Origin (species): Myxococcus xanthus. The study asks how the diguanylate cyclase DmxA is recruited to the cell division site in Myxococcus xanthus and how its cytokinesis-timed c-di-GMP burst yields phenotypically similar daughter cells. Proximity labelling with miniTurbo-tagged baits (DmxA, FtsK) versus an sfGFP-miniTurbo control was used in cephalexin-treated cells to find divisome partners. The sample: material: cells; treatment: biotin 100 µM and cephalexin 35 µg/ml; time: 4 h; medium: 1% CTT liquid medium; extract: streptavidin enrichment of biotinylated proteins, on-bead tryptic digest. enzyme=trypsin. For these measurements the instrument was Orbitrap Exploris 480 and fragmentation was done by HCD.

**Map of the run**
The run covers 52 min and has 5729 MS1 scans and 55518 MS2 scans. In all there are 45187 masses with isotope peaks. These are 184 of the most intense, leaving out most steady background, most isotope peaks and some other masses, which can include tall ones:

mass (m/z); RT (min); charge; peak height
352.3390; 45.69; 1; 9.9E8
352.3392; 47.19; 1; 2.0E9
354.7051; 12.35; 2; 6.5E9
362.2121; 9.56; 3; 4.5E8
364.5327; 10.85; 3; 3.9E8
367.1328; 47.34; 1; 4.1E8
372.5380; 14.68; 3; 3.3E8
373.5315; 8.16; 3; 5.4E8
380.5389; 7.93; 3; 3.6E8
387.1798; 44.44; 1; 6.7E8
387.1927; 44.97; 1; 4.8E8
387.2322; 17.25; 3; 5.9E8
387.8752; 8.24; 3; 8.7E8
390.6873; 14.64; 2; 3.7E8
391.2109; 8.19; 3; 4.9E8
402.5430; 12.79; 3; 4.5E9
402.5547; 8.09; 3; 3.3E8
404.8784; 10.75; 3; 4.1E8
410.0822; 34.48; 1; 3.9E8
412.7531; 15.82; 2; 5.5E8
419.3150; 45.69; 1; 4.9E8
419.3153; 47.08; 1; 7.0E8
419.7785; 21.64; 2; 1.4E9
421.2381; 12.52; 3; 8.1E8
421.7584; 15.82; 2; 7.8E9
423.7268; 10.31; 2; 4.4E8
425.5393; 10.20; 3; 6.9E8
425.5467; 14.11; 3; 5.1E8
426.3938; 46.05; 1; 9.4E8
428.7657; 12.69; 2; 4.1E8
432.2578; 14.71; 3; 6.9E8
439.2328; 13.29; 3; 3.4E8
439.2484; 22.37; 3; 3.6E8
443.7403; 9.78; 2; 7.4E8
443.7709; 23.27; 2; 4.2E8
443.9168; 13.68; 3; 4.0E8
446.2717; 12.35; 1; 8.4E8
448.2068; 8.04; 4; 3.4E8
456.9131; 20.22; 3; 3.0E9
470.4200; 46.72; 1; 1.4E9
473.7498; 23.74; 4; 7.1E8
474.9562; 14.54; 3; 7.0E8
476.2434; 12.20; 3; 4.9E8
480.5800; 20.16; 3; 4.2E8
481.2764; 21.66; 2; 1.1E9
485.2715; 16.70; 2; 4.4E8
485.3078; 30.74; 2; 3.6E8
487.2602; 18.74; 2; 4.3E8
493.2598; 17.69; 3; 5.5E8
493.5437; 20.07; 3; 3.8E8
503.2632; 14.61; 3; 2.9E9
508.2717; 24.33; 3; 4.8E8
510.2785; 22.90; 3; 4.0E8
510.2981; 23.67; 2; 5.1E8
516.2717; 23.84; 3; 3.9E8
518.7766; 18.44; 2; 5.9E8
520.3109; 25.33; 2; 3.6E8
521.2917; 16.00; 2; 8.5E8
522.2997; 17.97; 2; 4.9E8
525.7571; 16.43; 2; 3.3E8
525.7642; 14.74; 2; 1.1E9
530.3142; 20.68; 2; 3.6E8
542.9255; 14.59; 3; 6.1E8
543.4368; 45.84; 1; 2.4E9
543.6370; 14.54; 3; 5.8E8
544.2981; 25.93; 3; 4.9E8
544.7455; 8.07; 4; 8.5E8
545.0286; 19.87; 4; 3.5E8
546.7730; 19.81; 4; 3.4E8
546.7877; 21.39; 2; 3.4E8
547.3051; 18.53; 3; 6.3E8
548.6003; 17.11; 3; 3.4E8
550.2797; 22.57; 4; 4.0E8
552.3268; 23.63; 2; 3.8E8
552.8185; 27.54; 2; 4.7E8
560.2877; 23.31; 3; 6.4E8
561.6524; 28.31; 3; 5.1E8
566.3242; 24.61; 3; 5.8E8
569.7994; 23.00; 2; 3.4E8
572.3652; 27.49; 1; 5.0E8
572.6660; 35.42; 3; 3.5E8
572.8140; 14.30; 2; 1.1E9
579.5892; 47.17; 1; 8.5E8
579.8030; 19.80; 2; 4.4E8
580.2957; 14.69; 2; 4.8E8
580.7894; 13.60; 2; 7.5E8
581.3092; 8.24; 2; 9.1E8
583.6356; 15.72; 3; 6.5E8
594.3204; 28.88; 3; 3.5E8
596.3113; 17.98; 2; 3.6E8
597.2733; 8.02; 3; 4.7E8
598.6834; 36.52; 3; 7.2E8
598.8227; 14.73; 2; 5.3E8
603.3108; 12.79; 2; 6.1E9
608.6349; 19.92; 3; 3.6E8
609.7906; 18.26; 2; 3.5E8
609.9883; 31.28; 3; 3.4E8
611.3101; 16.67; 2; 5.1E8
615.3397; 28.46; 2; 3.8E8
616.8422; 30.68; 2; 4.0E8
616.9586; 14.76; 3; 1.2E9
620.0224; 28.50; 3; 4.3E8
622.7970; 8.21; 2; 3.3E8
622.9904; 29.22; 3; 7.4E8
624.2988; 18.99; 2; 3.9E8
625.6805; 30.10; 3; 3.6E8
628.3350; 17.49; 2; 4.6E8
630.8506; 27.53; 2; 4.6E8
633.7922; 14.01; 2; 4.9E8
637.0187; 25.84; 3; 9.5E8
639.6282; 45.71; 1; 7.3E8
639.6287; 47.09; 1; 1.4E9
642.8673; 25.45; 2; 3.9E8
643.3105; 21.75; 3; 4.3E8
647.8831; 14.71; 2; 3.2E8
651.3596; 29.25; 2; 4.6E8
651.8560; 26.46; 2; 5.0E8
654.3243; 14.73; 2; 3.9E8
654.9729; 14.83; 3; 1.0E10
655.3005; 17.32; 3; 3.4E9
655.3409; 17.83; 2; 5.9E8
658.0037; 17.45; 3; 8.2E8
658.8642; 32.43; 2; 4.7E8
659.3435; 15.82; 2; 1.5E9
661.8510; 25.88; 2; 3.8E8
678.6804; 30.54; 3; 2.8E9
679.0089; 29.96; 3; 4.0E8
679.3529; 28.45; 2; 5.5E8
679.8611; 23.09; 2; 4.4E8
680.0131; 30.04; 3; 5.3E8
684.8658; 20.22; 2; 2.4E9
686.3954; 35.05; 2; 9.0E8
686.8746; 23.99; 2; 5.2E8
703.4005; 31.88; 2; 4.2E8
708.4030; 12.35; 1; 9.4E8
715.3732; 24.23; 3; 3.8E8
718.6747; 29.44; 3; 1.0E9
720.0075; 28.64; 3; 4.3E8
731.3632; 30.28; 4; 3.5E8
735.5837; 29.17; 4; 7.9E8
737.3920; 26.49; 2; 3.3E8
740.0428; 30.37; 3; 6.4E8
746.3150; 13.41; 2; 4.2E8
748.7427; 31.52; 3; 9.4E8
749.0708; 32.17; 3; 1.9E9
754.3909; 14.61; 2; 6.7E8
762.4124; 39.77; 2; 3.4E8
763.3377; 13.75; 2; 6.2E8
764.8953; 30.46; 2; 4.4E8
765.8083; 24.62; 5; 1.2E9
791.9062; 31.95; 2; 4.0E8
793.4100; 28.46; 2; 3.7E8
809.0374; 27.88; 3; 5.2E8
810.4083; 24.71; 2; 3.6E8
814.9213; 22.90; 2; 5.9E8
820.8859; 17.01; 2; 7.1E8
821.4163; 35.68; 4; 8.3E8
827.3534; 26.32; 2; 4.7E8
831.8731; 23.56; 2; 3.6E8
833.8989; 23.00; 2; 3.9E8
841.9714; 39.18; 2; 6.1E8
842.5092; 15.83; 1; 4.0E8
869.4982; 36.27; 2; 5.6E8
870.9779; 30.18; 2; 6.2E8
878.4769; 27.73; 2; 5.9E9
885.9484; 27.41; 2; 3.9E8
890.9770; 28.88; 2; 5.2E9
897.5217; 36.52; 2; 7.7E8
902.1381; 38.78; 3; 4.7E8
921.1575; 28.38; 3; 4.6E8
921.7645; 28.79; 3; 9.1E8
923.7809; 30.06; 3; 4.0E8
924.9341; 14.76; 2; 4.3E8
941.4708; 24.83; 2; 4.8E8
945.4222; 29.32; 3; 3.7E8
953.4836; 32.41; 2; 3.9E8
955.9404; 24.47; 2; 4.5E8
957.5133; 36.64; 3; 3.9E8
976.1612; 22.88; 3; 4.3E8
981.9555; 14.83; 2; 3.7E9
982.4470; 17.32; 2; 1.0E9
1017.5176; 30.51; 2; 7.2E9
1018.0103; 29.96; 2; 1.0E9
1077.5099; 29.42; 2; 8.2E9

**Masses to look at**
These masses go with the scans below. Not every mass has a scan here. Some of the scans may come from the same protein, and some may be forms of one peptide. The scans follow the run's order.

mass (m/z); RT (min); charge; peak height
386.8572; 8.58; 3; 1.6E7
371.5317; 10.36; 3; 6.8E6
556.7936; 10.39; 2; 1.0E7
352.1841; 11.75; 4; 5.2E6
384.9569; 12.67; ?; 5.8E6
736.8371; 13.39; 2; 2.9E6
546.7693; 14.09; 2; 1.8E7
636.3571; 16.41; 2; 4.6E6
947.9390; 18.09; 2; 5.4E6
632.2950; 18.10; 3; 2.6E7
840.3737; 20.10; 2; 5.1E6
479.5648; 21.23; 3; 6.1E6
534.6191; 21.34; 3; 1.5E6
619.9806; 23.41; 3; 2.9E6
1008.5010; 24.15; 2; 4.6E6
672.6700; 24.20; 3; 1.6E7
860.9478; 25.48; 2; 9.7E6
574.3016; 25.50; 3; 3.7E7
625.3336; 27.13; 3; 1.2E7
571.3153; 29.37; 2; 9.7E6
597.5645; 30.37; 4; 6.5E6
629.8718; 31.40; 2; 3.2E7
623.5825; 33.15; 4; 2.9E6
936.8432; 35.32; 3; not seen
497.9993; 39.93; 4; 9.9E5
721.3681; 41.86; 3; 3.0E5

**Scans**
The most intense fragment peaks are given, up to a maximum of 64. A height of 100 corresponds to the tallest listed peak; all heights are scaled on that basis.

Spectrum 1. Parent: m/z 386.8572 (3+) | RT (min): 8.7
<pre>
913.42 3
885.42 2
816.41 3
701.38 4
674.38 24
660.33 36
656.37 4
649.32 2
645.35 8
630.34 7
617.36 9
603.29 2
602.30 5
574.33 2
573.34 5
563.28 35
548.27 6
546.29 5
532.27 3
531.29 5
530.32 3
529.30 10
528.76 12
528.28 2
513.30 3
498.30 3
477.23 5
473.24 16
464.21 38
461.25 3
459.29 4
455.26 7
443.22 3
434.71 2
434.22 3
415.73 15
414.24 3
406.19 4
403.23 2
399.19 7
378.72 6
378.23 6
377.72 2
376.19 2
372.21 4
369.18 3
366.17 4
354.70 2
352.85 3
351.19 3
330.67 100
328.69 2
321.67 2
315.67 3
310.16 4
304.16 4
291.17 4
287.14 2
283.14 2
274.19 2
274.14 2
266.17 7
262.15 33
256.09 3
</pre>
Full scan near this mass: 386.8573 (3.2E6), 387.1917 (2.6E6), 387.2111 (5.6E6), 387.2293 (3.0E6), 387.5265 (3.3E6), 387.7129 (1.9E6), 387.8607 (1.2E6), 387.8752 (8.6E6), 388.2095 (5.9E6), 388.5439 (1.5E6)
Proposed peptide: unidentified

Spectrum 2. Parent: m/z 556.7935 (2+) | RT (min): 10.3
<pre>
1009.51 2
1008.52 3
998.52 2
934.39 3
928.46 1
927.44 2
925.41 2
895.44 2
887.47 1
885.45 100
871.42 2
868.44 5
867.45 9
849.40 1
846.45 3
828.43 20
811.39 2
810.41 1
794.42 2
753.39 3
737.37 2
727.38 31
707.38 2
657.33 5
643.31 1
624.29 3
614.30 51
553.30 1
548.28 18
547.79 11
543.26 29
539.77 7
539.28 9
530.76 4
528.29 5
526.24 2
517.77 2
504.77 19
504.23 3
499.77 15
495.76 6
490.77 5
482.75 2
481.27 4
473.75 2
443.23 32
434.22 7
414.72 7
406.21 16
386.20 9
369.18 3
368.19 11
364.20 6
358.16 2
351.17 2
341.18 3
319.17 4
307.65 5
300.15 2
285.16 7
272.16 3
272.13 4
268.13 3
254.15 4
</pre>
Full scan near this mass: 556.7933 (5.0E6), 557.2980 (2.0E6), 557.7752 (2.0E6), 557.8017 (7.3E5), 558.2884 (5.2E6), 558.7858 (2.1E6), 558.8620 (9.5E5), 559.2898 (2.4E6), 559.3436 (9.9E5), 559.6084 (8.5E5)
Proposed peptide: NLGTIAHSGSR [99%]
Protein: Chaperone protein HtpG (htpG, Q1CZI7)
Peak labels:
254.15 → int LGT-H2O
268.13 → b3-NH3
272.13 → y5++
272.16 → int LGT
285.16 → b3
307.65 → y6++
319.17 → y3
364.20 → y7++
368.19 → b4-H2O
386.20 → b4
406.21 → y4
414.72 → y8++
434.22 → y9-H2O++
443.23 → y9++
481.27 → b5-H2O
490.77 → y10-H2O++
499.77 → y10++
526.24 → y5-NH3
543.26 → y5
547.79 → p-H2O++
548.28 → p-NH3++
553.30 → b6-NH3
614.30 → y6
707.38 → b7
727.38 → y7
794.42 → b8
828.43 → y8
867.45 → y9-H2O
868.44 → y9-NH3
885.45 → y9

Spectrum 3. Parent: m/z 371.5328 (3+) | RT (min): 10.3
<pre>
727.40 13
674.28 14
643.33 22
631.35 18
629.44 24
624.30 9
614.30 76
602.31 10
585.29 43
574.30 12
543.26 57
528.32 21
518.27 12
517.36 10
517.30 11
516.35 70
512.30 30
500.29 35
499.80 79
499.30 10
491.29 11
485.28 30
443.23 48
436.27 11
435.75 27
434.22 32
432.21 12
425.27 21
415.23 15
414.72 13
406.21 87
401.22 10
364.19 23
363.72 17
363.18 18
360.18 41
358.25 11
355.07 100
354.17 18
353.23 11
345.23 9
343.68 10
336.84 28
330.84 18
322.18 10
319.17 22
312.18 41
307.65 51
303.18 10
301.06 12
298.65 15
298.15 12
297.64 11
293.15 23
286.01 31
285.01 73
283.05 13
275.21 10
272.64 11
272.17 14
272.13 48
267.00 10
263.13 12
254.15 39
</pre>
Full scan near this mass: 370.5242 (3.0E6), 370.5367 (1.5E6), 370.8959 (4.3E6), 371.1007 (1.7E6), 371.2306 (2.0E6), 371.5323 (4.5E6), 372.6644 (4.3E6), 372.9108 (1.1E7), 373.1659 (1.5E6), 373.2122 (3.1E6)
Same neutral mass as scan 2, at another charge and at about the same time. Recurring here: scan 2's y5, y5++, y6, y6++, y7, y7++, y8++ and y9++.
Proposed peptide: NLGTIAHSGSR [99%]
Protein: Chaperone protein HtpG (htpG, Q1CZI7)
Peak labels:
263.13 → y5-H2O++
272.13 → y5++
298.65 → y6-H2O++
307.65 → y6++
319.17 → y3
364.19 → y7++
406.21 → y4
414.72 → y8++
434.22 → y9-H2O++
443.23 → y9++
543.26 → y5
614.30 → y6
727.40 → y7

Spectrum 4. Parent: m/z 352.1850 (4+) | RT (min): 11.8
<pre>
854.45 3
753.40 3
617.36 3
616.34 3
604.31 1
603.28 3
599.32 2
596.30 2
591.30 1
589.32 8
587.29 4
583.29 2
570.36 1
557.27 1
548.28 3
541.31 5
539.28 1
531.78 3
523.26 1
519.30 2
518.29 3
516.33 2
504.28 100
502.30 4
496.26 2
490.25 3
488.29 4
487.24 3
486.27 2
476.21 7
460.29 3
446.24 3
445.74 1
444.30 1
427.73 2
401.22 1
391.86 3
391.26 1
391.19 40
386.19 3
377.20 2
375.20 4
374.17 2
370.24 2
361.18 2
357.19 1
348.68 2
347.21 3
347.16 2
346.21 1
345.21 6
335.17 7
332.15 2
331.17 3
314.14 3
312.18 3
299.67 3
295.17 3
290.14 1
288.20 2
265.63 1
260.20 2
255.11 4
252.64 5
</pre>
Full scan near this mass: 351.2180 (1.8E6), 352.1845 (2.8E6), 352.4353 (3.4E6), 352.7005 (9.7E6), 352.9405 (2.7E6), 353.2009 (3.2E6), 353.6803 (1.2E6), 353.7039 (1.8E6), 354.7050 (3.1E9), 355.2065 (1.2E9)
Proposed peptide: TLEAHTHQLEAR [90%]
Protein: Methyl-accepting chemotaxis protein (MCP) signaling domain (MXAN_3453, Q1D6S3)
Peak labels:
299.67 → y5-H2O++
331.17 → y8+++
357.19 → y3-H2O
375.20 → y3
377.20 → y6++
427.73 → y7++
488.29 → y4
496.26 → y8++
523.26 → y9-NH3++
531.78 → y9++
587.29 → y10-H2O++
596.30 → y10++
599.32 → y5-NH3
616.34 → y5
753.40 → y6
854.45 → y7

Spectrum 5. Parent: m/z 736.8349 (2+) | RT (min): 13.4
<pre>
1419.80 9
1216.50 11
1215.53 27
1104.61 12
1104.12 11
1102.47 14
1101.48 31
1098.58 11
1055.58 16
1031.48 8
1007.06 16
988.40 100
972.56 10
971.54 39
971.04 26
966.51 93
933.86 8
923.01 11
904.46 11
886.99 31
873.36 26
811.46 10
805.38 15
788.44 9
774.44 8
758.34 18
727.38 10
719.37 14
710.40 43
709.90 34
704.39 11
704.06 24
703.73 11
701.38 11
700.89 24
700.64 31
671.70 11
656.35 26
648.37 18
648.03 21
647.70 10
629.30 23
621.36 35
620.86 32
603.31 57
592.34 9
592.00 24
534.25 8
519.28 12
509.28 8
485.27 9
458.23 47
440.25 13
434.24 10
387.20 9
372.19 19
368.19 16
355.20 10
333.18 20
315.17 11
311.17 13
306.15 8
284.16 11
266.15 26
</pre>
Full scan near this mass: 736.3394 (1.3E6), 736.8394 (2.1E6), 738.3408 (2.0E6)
Proposed peptide: GSINIDDEGNPGER [99%]
Protein: Metalloprotease TldD (tldD, A0AAE6KS01)
Peak labels:
315.17 → int SIN
372.19 → b4
458.23 → y4
485.27 → b5
629.30 → y6
758.34 → y7
873.36 → y8
988.40 → y9
1101.48 → y10
1215.53 → y11

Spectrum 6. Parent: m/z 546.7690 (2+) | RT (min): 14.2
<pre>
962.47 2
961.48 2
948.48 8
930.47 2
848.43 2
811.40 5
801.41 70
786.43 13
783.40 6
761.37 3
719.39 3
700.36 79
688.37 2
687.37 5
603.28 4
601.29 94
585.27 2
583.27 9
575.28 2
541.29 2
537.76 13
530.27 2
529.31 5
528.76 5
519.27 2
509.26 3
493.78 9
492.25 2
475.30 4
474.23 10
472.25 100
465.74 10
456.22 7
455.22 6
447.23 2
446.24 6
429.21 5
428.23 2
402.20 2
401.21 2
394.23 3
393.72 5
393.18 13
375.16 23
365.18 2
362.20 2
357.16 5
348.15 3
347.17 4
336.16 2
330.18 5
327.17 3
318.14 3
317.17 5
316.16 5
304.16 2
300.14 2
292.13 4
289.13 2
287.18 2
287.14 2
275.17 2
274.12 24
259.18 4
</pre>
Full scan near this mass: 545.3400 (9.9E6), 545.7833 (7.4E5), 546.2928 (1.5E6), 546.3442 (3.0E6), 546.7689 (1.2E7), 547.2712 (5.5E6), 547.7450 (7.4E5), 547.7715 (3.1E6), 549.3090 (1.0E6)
Proposed peptide: GSFTVEPAER [99%]
Protein: Chaperone protein HtpG (htpG, Q1CZI7)
Peak labels:
274.12 → b3-H2O
287.14 → y2-NH3
292.13 → b3
304.16 → y2
336.16 → int SFT
365.18 → a4
375.16 → b4-H2O
393.18 → b4
401.21 → y7++
455.22 → y4-NH3
465.74 → y8-H2O++
472.25 → y4
474.23 → b5-H2O
492.25 → b5
509.26 → y9-H2O++
537.76 → p-H2O++
601.29 → y5
603.28 → b6-H2O
700.36 → y6
783.40 → y7-H2O
801.41 → y7
930.47 → y8-H2O
948.48 → y8

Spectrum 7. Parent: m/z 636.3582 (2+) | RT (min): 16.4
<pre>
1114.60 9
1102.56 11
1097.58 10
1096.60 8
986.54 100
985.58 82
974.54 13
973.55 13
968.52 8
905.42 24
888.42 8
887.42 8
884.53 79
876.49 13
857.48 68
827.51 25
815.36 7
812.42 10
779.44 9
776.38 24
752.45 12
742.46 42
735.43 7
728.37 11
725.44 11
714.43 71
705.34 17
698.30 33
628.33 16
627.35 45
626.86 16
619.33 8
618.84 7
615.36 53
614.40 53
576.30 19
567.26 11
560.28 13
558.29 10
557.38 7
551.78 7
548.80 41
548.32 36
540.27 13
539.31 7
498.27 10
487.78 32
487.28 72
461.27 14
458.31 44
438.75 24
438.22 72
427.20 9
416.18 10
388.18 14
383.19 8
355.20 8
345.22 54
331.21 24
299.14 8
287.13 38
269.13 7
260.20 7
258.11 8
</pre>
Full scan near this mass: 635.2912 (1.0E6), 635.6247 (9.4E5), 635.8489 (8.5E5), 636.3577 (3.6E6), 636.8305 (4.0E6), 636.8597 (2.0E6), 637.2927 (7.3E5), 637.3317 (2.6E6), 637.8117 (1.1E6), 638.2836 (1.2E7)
Proposed peptide: SAQTGLVQGVGVR [99%]
Protein: Metalloprotease TldD (tldD, A0AAE6KS01)
Peak labels:
269.13 → b3-H2O
287.13 → b3
331.21 → y3
388.18 → b4
427.20 → b5-H2O
540.27 → b6-H2O
548.32 → y11-H2O++
558.29 → b6
615.36 → y6
627.35 → p-H2O++
714.43 → y7
827.51 → y8
884.53 → y9
985.58 → y10
1096.60 → y11-NH3
Apparently also in the isolation window: TGQEDQGVIGLR (2+, m/z 636.83): y3 345.22, b4 416.18, y4 458.31, y5 557.38, y6 614.40, y7 742.46, y8 857.48

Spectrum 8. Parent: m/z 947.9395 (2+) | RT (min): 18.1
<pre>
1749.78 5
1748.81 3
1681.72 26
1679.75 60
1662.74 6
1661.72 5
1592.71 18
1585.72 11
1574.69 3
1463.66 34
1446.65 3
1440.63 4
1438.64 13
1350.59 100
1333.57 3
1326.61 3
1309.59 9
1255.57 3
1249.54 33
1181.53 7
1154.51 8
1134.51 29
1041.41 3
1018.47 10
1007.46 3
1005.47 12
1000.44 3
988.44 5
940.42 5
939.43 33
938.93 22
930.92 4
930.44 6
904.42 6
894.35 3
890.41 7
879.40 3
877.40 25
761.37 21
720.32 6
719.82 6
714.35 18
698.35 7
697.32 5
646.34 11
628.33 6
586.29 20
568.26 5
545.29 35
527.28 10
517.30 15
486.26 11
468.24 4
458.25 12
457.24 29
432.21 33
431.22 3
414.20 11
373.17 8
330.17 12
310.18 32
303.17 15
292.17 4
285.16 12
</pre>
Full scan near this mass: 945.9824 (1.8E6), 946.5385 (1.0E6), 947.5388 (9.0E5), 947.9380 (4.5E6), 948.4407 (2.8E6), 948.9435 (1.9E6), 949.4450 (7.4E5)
Proposed peptide: SKSEITDEQYQEFYK [99%]
Protein: Chaperone protein HtpG (htpG, Q1CZI7)
Peak labels:
285.16 → b3-H2O
292.17 → y2-H2O
303.17 → b3
310.18 → y2
330.17 → int SEI
414.20 → b4-H2O
431.22 → int SEIT
432.21 → b4
457.24 → y3
517.30 → a5
527.28 → b5-H2O
545.29 → b5
586.29 → y4
628.33 → b6-H2O
646.34 → b6
697.32 → y5-NH3
714.35 → y5
719.82 → b12++
720.32 → b12++ isotope
761.37 → b7
877.40 → y6
890.41 → b8
904.42 → y14++
938.93 → p-H2O++
939.43 → p-NH3++
988.44 → y7-NH3
1005.47 → y7
1018.47 → b9
1134.51 → y8
1181.53 → b10
1249.54 → y9
1309.59 → b11
1333.57 → y10-NH3
1350.59 → y10
1438.64 → b12
1446.65 → y11-NH3
1463.66 → y11
1574.69 → y12-H2O
1592.71 → y12
1661.72 → y13-H2O
1679.75 → y13

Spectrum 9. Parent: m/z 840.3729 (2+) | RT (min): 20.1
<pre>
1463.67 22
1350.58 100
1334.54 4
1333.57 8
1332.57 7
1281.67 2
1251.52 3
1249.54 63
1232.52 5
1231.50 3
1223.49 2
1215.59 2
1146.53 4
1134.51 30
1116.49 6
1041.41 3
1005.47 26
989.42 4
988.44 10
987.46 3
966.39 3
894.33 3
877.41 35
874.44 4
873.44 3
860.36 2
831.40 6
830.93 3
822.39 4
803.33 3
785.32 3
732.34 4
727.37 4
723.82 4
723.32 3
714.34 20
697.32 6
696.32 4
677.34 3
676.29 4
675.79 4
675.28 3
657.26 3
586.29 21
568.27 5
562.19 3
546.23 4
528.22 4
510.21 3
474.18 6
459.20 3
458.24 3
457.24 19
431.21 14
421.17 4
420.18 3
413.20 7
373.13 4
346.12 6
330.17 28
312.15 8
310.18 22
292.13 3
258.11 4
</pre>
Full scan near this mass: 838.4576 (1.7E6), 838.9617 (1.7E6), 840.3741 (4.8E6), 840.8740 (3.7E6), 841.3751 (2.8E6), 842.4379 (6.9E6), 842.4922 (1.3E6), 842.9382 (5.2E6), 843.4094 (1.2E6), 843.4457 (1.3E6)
Relative to scan 8, the neutral mass is about 215.13 Da lighter. The peaks in common include scan 8's y4, y5, y6, y7, y8, y9, y10 and y11. Shifted by that mass: scan 8's b5 to 330.17 (b3 here), b6 to 431.21 (b4 here), b8 to 675.28 (b6 here), b9 to 803.33 (b7 here).
Proposed peptide: SEITDEQYQEFYK [99%]
Protein: Chaperone protein HtpG (htpG, Q1CZI7)
Peak labels:
258.11 → int EQ
292.13 → int QY
310.18 → y2
312.15 → b3-H2O
330.17 → b3
346.12 → int TDE
413.20 → b4-H2O
421.17 → int EQY
431.21 → b4
457.24 → y3
474.18 → int TDEQ
586.29 → y4
675.28 → b6
697.32 → y5-NH3
714.34 → y5
723.82 → y11-NH3++
732.34 → y11++
785.32 → b7-H2O
803.33 → b7
877.41 → y6
987.46 → y7-H2O
988.44 → y7-NH3
1005.47 → y7
1116.49 → y8-H2O
1134.51 → y8
1232.52 → y9-NH3
1249.54 → y9
1332.57 → y10-H2O
1333.57 → y10-NH3
1350.58 → y10
1463.67 → y11

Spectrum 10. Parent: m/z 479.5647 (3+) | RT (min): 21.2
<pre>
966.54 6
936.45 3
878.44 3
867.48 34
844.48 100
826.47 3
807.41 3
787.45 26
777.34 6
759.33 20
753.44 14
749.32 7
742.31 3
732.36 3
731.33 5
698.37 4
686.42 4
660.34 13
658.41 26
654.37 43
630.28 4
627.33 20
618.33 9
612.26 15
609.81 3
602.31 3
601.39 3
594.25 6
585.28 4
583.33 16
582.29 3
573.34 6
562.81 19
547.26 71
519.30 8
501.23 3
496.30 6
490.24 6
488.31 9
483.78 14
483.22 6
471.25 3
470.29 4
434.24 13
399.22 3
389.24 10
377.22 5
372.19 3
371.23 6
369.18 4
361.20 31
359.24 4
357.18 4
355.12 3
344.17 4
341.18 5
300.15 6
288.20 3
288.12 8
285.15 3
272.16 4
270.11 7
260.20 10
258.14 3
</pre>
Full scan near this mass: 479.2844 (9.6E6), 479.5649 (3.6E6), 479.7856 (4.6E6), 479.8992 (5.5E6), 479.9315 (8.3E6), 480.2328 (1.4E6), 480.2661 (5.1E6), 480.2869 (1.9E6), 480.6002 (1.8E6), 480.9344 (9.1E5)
Proposed peptide: EDQKEFLGEWR [99%]
Protein: Chaperone protein HtpG (htpG, Q1CZI7)
Peak labels:
344.17 → y2-NH3
355.12 → b3-H2O
361.20 → y2
372.19 → int DQK
483.22 → b4-H2O
490.24 → y3
501.23 → b4
547.26 → y4
612.26 → b5-H2O
630.28 → b5
660.34 → y5
759.33 → b6-H2O
777.34 → b6
807.41 → y6
936.45 → y7
Apparently also in the isolation window: IGEGLVELK (2+, m/z 479.28): y2 260.20, b3 300.15, b4 357.18, y3 389.24, y4 488.31, y5 601.39, y6 658.41, b7 698.37, y7 787.45, y8 844.48

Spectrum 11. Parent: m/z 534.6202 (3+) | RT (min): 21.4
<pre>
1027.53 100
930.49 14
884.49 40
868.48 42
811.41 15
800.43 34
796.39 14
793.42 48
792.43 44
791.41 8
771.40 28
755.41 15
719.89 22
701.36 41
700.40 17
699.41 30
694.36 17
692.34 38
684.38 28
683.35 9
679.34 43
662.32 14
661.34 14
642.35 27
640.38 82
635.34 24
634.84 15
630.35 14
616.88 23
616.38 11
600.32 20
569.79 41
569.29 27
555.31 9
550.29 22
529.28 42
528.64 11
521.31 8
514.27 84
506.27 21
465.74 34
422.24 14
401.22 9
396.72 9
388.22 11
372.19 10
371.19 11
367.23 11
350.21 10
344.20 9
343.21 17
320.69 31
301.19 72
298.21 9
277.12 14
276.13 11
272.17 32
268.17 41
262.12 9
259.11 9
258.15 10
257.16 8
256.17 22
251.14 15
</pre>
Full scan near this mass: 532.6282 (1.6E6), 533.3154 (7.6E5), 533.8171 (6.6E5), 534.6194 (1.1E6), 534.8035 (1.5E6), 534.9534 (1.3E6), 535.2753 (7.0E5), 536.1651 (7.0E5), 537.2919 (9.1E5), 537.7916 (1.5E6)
Proposed peptide: YAVLQPHYNLVER [99%]
Protein: Alcohol dehydrogenase (BHS09_01910, A0AAE6KQA3)
Peak labels:
465.74 → y7++
514.27 → y8++
569.29 → y9-H2O++
569.79 → y9-NH3++
600.32 → b10++
630.35 → y5
634.84 → y10++
684.38 → y11++
719.89 → y12++
791.41 → b7-H2O
793.42 → y6
930.49 → y7
1027.53 → y8

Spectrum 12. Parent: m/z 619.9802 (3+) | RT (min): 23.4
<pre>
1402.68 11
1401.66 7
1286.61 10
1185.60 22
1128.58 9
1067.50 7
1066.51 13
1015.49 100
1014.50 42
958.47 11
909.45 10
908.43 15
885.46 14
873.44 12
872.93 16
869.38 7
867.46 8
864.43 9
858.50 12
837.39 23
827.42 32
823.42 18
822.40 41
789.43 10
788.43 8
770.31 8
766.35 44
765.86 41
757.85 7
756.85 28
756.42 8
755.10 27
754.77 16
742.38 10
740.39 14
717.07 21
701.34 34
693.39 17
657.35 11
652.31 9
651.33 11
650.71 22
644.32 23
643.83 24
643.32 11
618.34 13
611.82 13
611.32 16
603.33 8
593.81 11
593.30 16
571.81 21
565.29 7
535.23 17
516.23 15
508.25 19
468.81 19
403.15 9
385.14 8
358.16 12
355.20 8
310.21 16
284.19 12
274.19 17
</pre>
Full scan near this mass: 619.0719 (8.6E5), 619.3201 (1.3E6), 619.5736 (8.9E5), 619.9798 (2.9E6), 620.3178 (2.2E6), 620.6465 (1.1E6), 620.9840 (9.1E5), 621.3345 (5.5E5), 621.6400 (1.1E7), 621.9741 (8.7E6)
Proposed peptide: LTIEDTGIGMSHDELVK [99%]
Protein: Chaperone protein HtpG (htpG, Q1CZI7)
Peak labels:
310.21 → b3-H2O
358.16 → int IED
403.15 → int EDTG
508.25 → y9++
593.30 → y11++
603.33 → y5
643.83 → y12++
701.34 → y13++
740.39 → y6
756.85 → y14-H2O++
765.86 → y14++
766.35 → y14++ isotope
822.40 → y15++
827.42 → y7
872.93 → y16++
958.47 → y8
1015.49 → y9
1128.58 → y10
1185.60 → y11
1401.66 → y13

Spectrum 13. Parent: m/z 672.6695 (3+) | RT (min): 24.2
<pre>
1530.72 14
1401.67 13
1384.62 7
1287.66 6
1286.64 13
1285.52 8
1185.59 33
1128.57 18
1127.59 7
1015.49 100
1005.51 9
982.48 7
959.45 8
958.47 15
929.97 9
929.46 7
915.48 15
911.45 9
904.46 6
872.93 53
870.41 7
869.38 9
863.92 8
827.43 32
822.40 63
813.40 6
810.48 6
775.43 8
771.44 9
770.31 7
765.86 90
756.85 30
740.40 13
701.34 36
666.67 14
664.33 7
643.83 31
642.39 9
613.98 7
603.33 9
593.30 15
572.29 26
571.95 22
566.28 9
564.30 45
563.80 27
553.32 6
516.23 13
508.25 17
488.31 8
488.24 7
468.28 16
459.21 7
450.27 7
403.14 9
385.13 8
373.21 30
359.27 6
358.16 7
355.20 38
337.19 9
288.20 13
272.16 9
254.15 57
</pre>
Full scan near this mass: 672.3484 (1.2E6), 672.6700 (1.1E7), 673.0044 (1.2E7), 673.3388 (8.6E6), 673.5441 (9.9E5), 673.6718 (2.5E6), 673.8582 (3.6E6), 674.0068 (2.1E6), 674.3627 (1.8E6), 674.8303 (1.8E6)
Compared with scan 12, this peptide measures about 158.07 Da heavier. Recurring here: scan 12's y11, y11++, y12++, y13, y13++, y14++, y15++ and y16++.
Proposed peptide: GTLTIEDTGIGMSHDELVK [99%]
Protein: Chaperone protein HtpG (htpG, Q1CZI7)
Peak labels:
254.15 → b3-H2O
272.16 → b3
355.20 → b4-H2O
358.16 → int IED
359.27 → y3
373.21 → b4
403.14 → int EDTG
459.21 → int TIED
468.28 → b5-H2O
488.31 → y4
508.25 → y9++
593.30 → y11++
603.33 → y5
643.83 → y12++
666.67 → p-H2O+++
701.34 → y13++
740.40 → y6
756.85 → y14-H2O++
765.86 → y14++
813.40 → b8-H2O
822.40 → y15++
827.43 → y7
863.92 → y16-H2O++
872.93 → y16++
929.46 → y17++
929.97 → y17++ isotope
958.47 → y8
1015.49 → y9
1128.57 → y10
1185.59 → y11
1286.64 → y12
1401.67 → y13
1530.72 → y14

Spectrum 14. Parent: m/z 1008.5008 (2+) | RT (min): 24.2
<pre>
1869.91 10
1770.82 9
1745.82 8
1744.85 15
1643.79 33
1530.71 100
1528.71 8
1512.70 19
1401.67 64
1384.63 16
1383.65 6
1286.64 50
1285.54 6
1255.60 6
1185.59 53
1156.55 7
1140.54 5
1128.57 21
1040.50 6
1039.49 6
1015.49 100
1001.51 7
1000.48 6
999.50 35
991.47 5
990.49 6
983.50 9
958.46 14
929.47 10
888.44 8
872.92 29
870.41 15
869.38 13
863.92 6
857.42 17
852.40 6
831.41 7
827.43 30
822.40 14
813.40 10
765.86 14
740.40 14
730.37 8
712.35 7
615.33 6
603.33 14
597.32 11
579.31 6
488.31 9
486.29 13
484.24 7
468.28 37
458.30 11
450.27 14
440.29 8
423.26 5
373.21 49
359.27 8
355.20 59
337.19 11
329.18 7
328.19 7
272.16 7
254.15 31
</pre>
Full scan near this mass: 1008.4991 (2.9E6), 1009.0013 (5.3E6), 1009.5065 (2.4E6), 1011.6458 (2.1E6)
The same neutral mass as scan 13, at another charge and at about the same time. Shared peaks include scan 13's y11, y12, y13, y14, y14++, y15++, y16++ and y17++.
Proposed peptide: GTLTIEDTGIGMSHDELVK [99%]
Protein: Chaperone protein HtpG (htpG, Q1CZI7)
Peak labels:
254.15 → b3-H2O
272.16 → b3
329.18 → int TGIG
355.20 → b4-H2O
359.27 → y3
373.21 → b4
458.30 → a5
468.28 → b5-H2O
486.29 → b5
488.31 → y4
597.32 → b6-H2O
603.33 → y5
615.33 → b6
712.35 → b7-H2O
730.37 → b7
740.40 → y6
765.86 → y14++
813.40 → b8-H2O
822.40 → y15++
827.43 → y7
831.41 → b8
863.92 → y16-H2O++
870.41 → b9-H2O
872.92 → y16++
888.44 → b9
929.47 → y17++
958.46 → y8
983.50 → b10-H2O
999.50 → p-H2O++
1001.51 → b10
1015.49 → y9
1128.57 → y10
1185.59 → y11
1286.64 → y12
1383.65 → y13-H2O
1384.63 → y13-NH3
1401.67 → y13
1512.70 → y14-H2O
1528.71 → b15
1530.71 → y14
1643.79 → y15
1744.85 → y16
1770.82 → b17
1869.91 → b18

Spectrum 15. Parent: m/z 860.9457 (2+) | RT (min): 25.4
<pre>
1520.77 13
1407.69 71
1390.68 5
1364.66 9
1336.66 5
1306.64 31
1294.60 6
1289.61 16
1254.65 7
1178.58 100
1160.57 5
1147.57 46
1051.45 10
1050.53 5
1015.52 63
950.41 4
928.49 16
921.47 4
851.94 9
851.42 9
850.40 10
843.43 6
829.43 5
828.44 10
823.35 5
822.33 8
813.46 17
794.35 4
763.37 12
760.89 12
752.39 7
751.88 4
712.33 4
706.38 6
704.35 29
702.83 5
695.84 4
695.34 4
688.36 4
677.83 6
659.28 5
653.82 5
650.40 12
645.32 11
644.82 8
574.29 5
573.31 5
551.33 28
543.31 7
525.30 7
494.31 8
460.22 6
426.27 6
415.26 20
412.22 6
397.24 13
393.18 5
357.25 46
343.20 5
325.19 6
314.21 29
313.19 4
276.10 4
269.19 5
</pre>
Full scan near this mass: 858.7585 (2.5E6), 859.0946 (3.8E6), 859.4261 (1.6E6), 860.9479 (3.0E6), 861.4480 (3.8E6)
Proposed peptide: SLITQYSDYVGHPIK [99%]
Protein: Chaperone protein HtpG (htpG, Q1CZI7)
Peak labels:
314.21 → b3
325.19 → int ITQ-H2O
343.20 → int ITQ
357.25 → y3
393.18 → int TQY
397.24 → b4-H2O
415.26 → b4
494.31 → y4
525.30 → b5-H2O
543.31 → b5
551.33 → y5
644.82 → y11-H2O++
645.32 → y11-NH3++
650.40 → y6
653.82 → y11++
688.36 → b6-H2O
695.34 → y12-H2O++
695.84 → y12-NH3++
704.35 → y12++
706.38 → b6
751.88 → y13-H2O++
752.39 → y13-NH3++
760.89 → y13++
813.46 → y7
851.94 → p-H2O++
928.49 → y8
1015.52 → y9
1160.57 → y10-H2O
1178.58 → y10
1289.61 → y11-NH3
1306.64 → y11
1336.66 → a12
1364.66 → b12
1390.68 → y12-NH3
1407.69 → y12
1520.77 → y13
Apparently also in the isolation window: IAIQM[Oxidation]PSLSPTMTEGK (2+, m/z 860.43): b4 426.27, b5 573.31, y7 763.37, y8 850.40, y11 1147.57, y12 1294.60

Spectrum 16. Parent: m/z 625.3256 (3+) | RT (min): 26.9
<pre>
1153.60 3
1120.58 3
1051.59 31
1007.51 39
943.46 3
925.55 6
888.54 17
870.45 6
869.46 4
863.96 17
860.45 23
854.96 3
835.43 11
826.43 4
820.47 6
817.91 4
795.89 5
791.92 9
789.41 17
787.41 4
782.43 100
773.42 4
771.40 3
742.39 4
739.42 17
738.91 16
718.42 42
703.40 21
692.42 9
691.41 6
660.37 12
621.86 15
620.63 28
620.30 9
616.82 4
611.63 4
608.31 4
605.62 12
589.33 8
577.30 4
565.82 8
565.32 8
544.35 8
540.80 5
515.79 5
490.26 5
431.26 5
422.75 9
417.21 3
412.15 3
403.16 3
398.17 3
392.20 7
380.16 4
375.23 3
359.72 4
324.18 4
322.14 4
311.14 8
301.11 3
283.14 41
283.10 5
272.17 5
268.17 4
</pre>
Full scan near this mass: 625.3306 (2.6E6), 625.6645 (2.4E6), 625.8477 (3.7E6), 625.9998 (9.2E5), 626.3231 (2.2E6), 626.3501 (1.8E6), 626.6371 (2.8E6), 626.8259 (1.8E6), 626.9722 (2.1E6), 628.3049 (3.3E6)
Proposed peptide: FYSAYLVADRVEVVSR [90%]
Protein: Chaperone protein HtpG (htpG, Q1CZI7)
Peak labels:
283.14 → a2
311.14 → b2
322.14 → int YSA
380.16 → b3-H2O
398.17 → b3
422.75 → y7++
515.79 → y9++
565.32 → y10++
565.82 → y10++ isotope
589.33 → y5
621.86 → y11++
703.40 → y12++
738.91 → y13++
773.42 → y14-H2O++
782.43 → y14++
854.96 → y15-H2O++
863.96 → y15++

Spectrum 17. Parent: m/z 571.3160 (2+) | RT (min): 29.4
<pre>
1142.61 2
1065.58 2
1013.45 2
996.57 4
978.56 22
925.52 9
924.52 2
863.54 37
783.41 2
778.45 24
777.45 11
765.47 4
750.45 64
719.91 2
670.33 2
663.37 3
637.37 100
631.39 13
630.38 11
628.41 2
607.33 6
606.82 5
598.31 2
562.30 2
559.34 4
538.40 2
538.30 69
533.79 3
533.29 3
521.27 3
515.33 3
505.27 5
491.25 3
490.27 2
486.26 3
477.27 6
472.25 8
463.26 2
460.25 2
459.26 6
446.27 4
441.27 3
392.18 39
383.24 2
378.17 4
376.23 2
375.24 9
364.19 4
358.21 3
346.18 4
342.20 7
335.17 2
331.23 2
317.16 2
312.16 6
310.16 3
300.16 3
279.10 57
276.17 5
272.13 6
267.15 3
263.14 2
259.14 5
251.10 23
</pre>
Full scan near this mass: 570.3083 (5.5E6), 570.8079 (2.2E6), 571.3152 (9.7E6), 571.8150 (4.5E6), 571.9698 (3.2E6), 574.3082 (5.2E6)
Proposed peptide: YDLLVYVTR [99%]
Protein: Methyl-accepting chemotaxis protein (MCP) signaling domain (MXAN_3453, Q1D6S3)
Peak labels:
251.10 → a2
259.14 → y2-NH3
263.14 → int VY
276.17 → y2
279.10 → b2
342.20 → int DLL
358.21 → y3-NH3
364.19 → a3
375.24 → y3
392.18 → b3
441.27 → int DLLV
477.27 → a4
505.27 → b4
521.27 → y4-NH3
538.30 → y4
637.37 → y5
750.45 → y6
863.54 → y7
978.56 → y8
Apparently also in the isolation window: GSAFFAIDLAK (2+, m/z 570.31): y3 331.23, y5 559.34, y6 630.38, y7 777.45, y8 924.52

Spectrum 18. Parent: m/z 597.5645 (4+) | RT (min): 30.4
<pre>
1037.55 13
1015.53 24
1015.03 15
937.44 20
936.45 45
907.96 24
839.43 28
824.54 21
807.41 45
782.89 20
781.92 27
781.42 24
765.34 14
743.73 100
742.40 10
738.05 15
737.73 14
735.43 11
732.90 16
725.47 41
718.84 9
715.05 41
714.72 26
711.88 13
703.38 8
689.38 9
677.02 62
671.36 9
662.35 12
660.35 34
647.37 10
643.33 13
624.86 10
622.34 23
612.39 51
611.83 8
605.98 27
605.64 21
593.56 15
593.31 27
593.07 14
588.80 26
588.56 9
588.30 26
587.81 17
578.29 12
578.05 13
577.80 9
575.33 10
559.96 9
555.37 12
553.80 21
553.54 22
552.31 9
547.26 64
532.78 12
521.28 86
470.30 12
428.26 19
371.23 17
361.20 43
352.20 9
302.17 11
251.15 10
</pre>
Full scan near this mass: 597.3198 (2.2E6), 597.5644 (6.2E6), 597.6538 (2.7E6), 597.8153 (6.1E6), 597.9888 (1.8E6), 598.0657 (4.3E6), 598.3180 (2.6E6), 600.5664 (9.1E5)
Against scan 10, this peptide measures about 950.56 Da heavier. The peaks in common include scan 10's y2, y4, y5, y6 and y7.
Proposed peptide: GTSITLHLKEDQKEFLGEWR [99%]
Protein: Chaperone protein HtpG (htpG, Q1CZI7)
Peak labels:
251.15 → int LH
302.17 → int TSI
352.20 → int TLH
361.20 → y2
371.23 → int LKE
532.78 → y8++
547.26 → y4
559.96 → y13+++
587.81 → y9-H2O++
588.30 → y9-NH3++
588.80 → y9-NH3++ isotope
593.07 → p-H2O++++
593.31 → p-NH3++++
593.56 → p-NH3++++ isotope
605.64 → y14+++
605.98 → y14+++ isotope
643.33 → y15+++
660.35 → y5
662.35 → b12++
677.02 → y16+++
714.72 → y17+++
715.05 → y17+++ isotope
718.84 → y11++
743.73 → y18+++
782.89 → y12++
807.41 → y6
839.43 → y13++
907.96 → y14++
936.45 → y7
1015.03 → y16++
1015.53 → y16++ isotope

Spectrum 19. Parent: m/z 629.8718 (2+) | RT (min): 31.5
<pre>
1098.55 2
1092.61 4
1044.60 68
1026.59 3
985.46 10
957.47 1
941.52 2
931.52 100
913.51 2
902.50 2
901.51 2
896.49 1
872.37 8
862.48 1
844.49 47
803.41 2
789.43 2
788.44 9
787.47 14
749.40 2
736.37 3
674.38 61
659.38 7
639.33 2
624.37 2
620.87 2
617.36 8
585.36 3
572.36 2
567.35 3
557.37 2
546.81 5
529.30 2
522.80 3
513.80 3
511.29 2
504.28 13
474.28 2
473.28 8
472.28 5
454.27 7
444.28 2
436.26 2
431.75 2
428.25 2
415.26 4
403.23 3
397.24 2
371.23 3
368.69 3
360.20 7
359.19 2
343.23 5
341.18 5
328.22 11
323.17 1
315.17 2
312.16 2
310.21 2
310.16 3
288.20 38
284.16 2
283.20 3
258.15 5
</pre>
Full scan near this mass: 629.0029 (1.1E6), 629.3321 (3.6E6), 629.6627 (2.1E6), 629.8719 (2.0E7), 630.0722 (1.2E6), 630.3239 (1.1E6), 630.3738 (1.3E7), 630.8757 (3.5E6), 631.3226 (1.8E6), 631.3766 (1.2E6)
Proposed peptide: TLLSGLGITDLR [99%]
Protein: Ankyrin repeat protein (MXAN_0285, Q1DFK8)
Peak labels:
258.15 → int LSG
288.20 → y2
310.21 → b3-H2O
315.17 → int SGLG
328.22 → b3
371.23 → int LLSG
397.24 → b4-H2O
403.23 → y3
415.26 → b4
444.28 → a5
454.27 → b5-H2O
472.28 → b5
504.28 → y4
513.80 → y10-H2O++
522.80 → y10++
557.37 → a6
567.35 → b6-H2O
585.36 → b6
617.36 → y5
620.87 → p-H2O++
624.37 → b7-H2O
674.38 → y6
787.47 → y7
844.49 → y8
913.51 → y9-H2O
931.52 → y9
1026.59 → y10-H2O
1044.60 → y10

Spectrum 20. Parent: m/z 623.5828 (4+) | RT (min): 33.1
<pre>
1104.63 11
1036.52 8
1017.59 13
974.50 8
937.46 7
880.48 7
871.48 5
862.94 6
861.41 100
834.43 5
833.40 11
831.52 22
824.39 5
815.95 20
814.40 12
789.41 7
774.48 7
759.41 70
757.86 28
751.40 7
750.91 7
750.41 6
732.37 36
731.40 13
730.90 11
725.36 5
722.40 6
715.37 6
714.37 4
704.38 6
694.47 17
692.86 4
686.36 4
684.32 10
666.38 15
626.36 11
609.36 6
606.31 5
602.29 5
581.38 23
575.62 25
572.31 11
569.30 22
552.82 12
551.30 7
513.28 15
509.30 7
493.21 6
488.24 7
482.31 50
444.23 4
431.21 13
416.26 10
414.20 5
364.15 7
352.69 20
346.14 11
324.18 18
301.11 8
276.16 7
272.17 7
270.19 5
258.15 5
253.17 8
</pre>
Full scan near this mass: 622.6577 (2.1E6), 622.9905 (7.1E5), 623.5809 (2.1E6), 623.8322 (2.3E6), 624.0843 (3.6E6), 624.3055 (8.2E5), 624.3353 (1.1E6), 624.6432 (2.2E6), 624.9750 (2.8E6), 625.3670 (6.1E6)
Proposed peptide: IRPDSYEIGENLSWHIVPLPR [99%]
Protein: Methyl-accepting chemotaxis protein (MCP) signaling domain (MXAN_3453, Q1D6S3)
Peak labels:
253.17 → b2-NH3
270.19 → b2
272.17 → y2
301.11 → int GEN
414.20 → int IGEN
416.26 → y7++
431.21 → b7++
482.31 → y4
509.30 → y8++
551.30 → b5-H2O
552.82 → y9++
569.30 → b5
581.38 → y5
609.36 → y10++
666.38 → y11++
694.47 → y6
714.37 → b6-H2O
730.90 → y12++
731.40 → y12++ isotope
732.37 → b6
750.41 → y13-H2O++
750.91 → y13-NH3++
759.41 → y13++
815.95 → y14++
831.52 → y7
861.41 → b7
871.48 → y15-H2O++
880.48 → y15++
974.50 → b8
1017.59 → y8
1104.63 → y9

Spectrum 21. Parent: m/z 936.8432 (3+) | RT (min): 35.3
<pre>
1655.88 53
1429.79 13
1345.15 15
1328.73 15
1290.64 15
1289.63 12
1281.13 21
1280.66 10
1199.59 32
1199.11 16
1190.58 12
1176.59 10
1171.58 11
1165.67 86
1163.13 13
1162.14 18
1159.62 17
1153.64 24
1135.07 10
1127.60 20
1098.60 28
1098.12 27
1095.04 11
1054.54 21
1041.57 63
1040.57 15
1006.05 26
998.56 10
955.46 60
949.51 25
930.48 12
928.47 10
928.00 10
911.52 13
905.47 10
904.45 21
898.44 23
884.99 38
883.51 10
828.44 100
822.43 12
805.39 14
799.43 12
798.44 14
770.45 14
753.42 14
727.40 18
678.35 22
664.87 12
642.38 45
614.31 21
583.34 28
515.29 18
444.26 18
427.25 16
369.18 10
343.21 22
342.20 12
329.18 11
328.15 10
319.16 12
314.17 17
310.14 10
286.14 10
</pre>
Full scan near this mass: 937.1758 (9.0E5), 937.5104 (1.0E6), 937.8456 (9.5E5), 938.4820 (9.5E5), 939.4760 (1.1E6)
Proposed peptide: VGESLQIALELPETYPVEALQGKPAR [90%]
Protein: Peptidylprolyl isomerase (HNV28_11980, A0A7Y4IGX4)
Peak labels:
286.14 → b3
310.14 → int PET-H2O
314.17 → int ALE
328.15 → int PET
329.18 → int SLQ
343.21 → y3
583.34 → y11++
614.31 → b6
664.87 → y12++
727.40 → b7
770.45 → a8
798.44 → b8
828.44 → y15++
884.99 → y16++
911.52 → b9
949.51 → y17++
1006.05 → y18++
1040.57 → b10
1041.57 → y19++
1098.12 → y20++
1153.64 → b11
1162.14 → y21++
1165.67 → y11
1328.73 → y12
1429.79 → y13
1655.88 → y15

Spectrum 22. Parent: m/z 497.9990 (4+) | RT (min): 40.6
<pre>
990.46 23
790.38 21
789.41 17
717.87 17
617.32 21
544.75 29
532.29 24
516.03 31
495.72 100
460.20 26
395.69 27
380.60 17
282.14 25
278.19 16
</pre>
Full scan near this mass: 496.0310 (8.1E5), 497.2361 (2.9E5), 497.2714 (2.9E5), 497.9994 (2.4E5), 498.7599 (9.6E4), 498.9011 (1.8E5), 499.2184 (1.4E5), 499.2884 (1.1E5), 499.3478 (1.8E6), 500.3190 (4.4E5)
Proposed peptide: HLTHDWEAPLAWTHFK [90%]
Protein: Chaperone protein HtpG (htpG, Q1CZI7)
Peak labels:
395.69 → b6++
460.20 → b7++
495.72 → b8++
532.29 → y4
789.41 → y6
990.46 → b8

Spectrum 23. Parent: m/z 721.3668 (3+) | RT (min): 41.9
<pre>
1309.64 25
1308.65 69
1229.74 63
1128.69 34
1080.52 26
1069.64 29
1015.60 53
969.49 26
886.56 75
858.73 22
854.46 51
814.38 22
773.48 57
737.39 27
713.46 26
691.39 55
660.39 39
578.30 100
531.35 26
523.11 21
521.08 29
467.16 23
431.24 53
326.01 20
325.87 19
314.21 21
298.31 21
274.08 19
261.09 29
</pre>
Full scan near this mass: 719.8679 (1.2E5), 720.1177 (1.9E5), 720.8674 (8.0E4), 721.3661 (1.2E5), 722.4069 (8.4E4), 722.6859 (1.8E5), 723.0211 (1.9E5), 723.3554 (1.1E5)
Proposed peptide: APVANAGGVLDDLDYLFGQAR [90%]
Protein: Type II secretion system protein GspE N-terminal domain-containing protein (Q84FB9)
Peak labels:
431.24 → y4
578.30 → y5
691.39 → y6
737.39 → b9
854.46 → y7
969.49 → y8
1080.52 → b12
1308.65 → b14
Apparently also in the isolation window: VLTLELLEGLTLK (2+, m/z 721.45): b3 314.21, y5 531.35, y6 660.39, y7 773.48, y8 886.56, y9 1015.60, y10 1128.69, y11 1229.74

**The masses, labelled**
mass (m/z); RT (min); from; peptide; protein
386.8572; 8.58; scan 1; no label; -
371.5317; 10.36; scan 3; NLGTIAHSGSR; htpG
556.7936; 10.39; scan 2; NLGTIAHSGSR; htpG
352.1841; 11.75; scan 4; TLEAHTHQLEAR; Methyl-accepting chemotaxis protein (MCP) signaling domain (Q1D6S3)
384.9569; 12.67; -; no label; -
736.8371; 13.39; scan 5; GSINIDDEGNPGER; tldD
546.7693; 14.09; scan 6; GSFTVEPAER; htpG
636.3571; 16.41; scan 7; SAQTGLVQGVGVR; tldD
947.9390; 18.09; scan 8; SKSEITDEQYQEFYK; htpG
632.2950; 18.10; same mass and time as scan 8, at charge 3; SKSEITDEQYQEFYK; htpG
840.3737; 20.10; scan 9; SEITDEQYQEFYK; htpG
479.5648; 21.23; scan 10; EDQKEFLGEWR; htpG
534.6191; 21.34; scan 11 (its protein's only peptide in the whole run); YAVLQPHYNLVER; Alcohol dehydrogenase (A0AAE6KQA3) (rests on one peptide)
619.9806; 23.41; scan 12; LTIEDTGIGMSHDELVK; htpG
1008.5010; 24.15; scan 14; GTLTIEDTGIGMSHDELVK; htpG
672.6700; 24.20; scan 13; GTLTIEDTGIGMSHDELVK; htpG
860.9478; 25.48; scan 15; SLITQYSDYVGHPIK; htpG
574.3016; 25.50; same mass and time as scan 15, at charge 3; SLITQYSDYVGHPIK; htpG
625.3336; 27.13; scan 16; FYSAYLVADRVEVVSR; htpG
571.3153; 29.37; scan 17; YDLLVYVTR; Methyl-accepting chemotaxis protein (MCP) signaling domain (Q1D6S3)
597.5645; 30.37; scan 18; GTSITLHLKEDQKEFLGEWR; htpG
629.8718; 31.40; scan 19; TLLSGLGITDLR; Ankyrin repeat protein (Q1DFK8)
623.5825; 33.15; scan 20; IRPDSYEIGENLSWHIVPLPR; Methyl-accepting chemotaxis protein (MCP) signaling domain (Q1D6S3)
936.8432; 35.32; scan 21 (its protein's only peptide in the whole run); VGESLQIALELPETYPVEALQGKPAR; Peptidylprolyl isomerase (A0A7Y4IGX4) (rests on one peptide)
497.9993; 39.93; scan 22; HLTHDWEAPLAWTHFK; htpG
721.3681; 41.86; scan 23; APVANAGGVLDDLDYLFGQAR; Type II secretion system protein GspE N-terminal domain-containing protein (Q84FB9)

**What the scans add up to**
- Scans 2, 3, 6, 8, 9, 10, 12, 13, 14, 15, 16, 18 and 22: 11 peptides of Chaperone protein HtpG (htpG, Q1CZI7). These scans cover residues 79-108, 133-148, 165-174, 178-197, 200-214 and 246-276 of its 654 residues.
- Scans 4, 17 and 20: 3 peptides of Methyl-accepting chemotaxis protein (MCP) signaling domain (MXAN_3453, Q1D6S3). These scans cover residues 158-178, 208-216 and 426-437 of its 737 residues.
- Scans 5 and 7: 2 peptides of Metalloprotease TldD (tldD, A0AAE6KS01). These scans cover residues 71-83 and 317-330 of its 493 residues.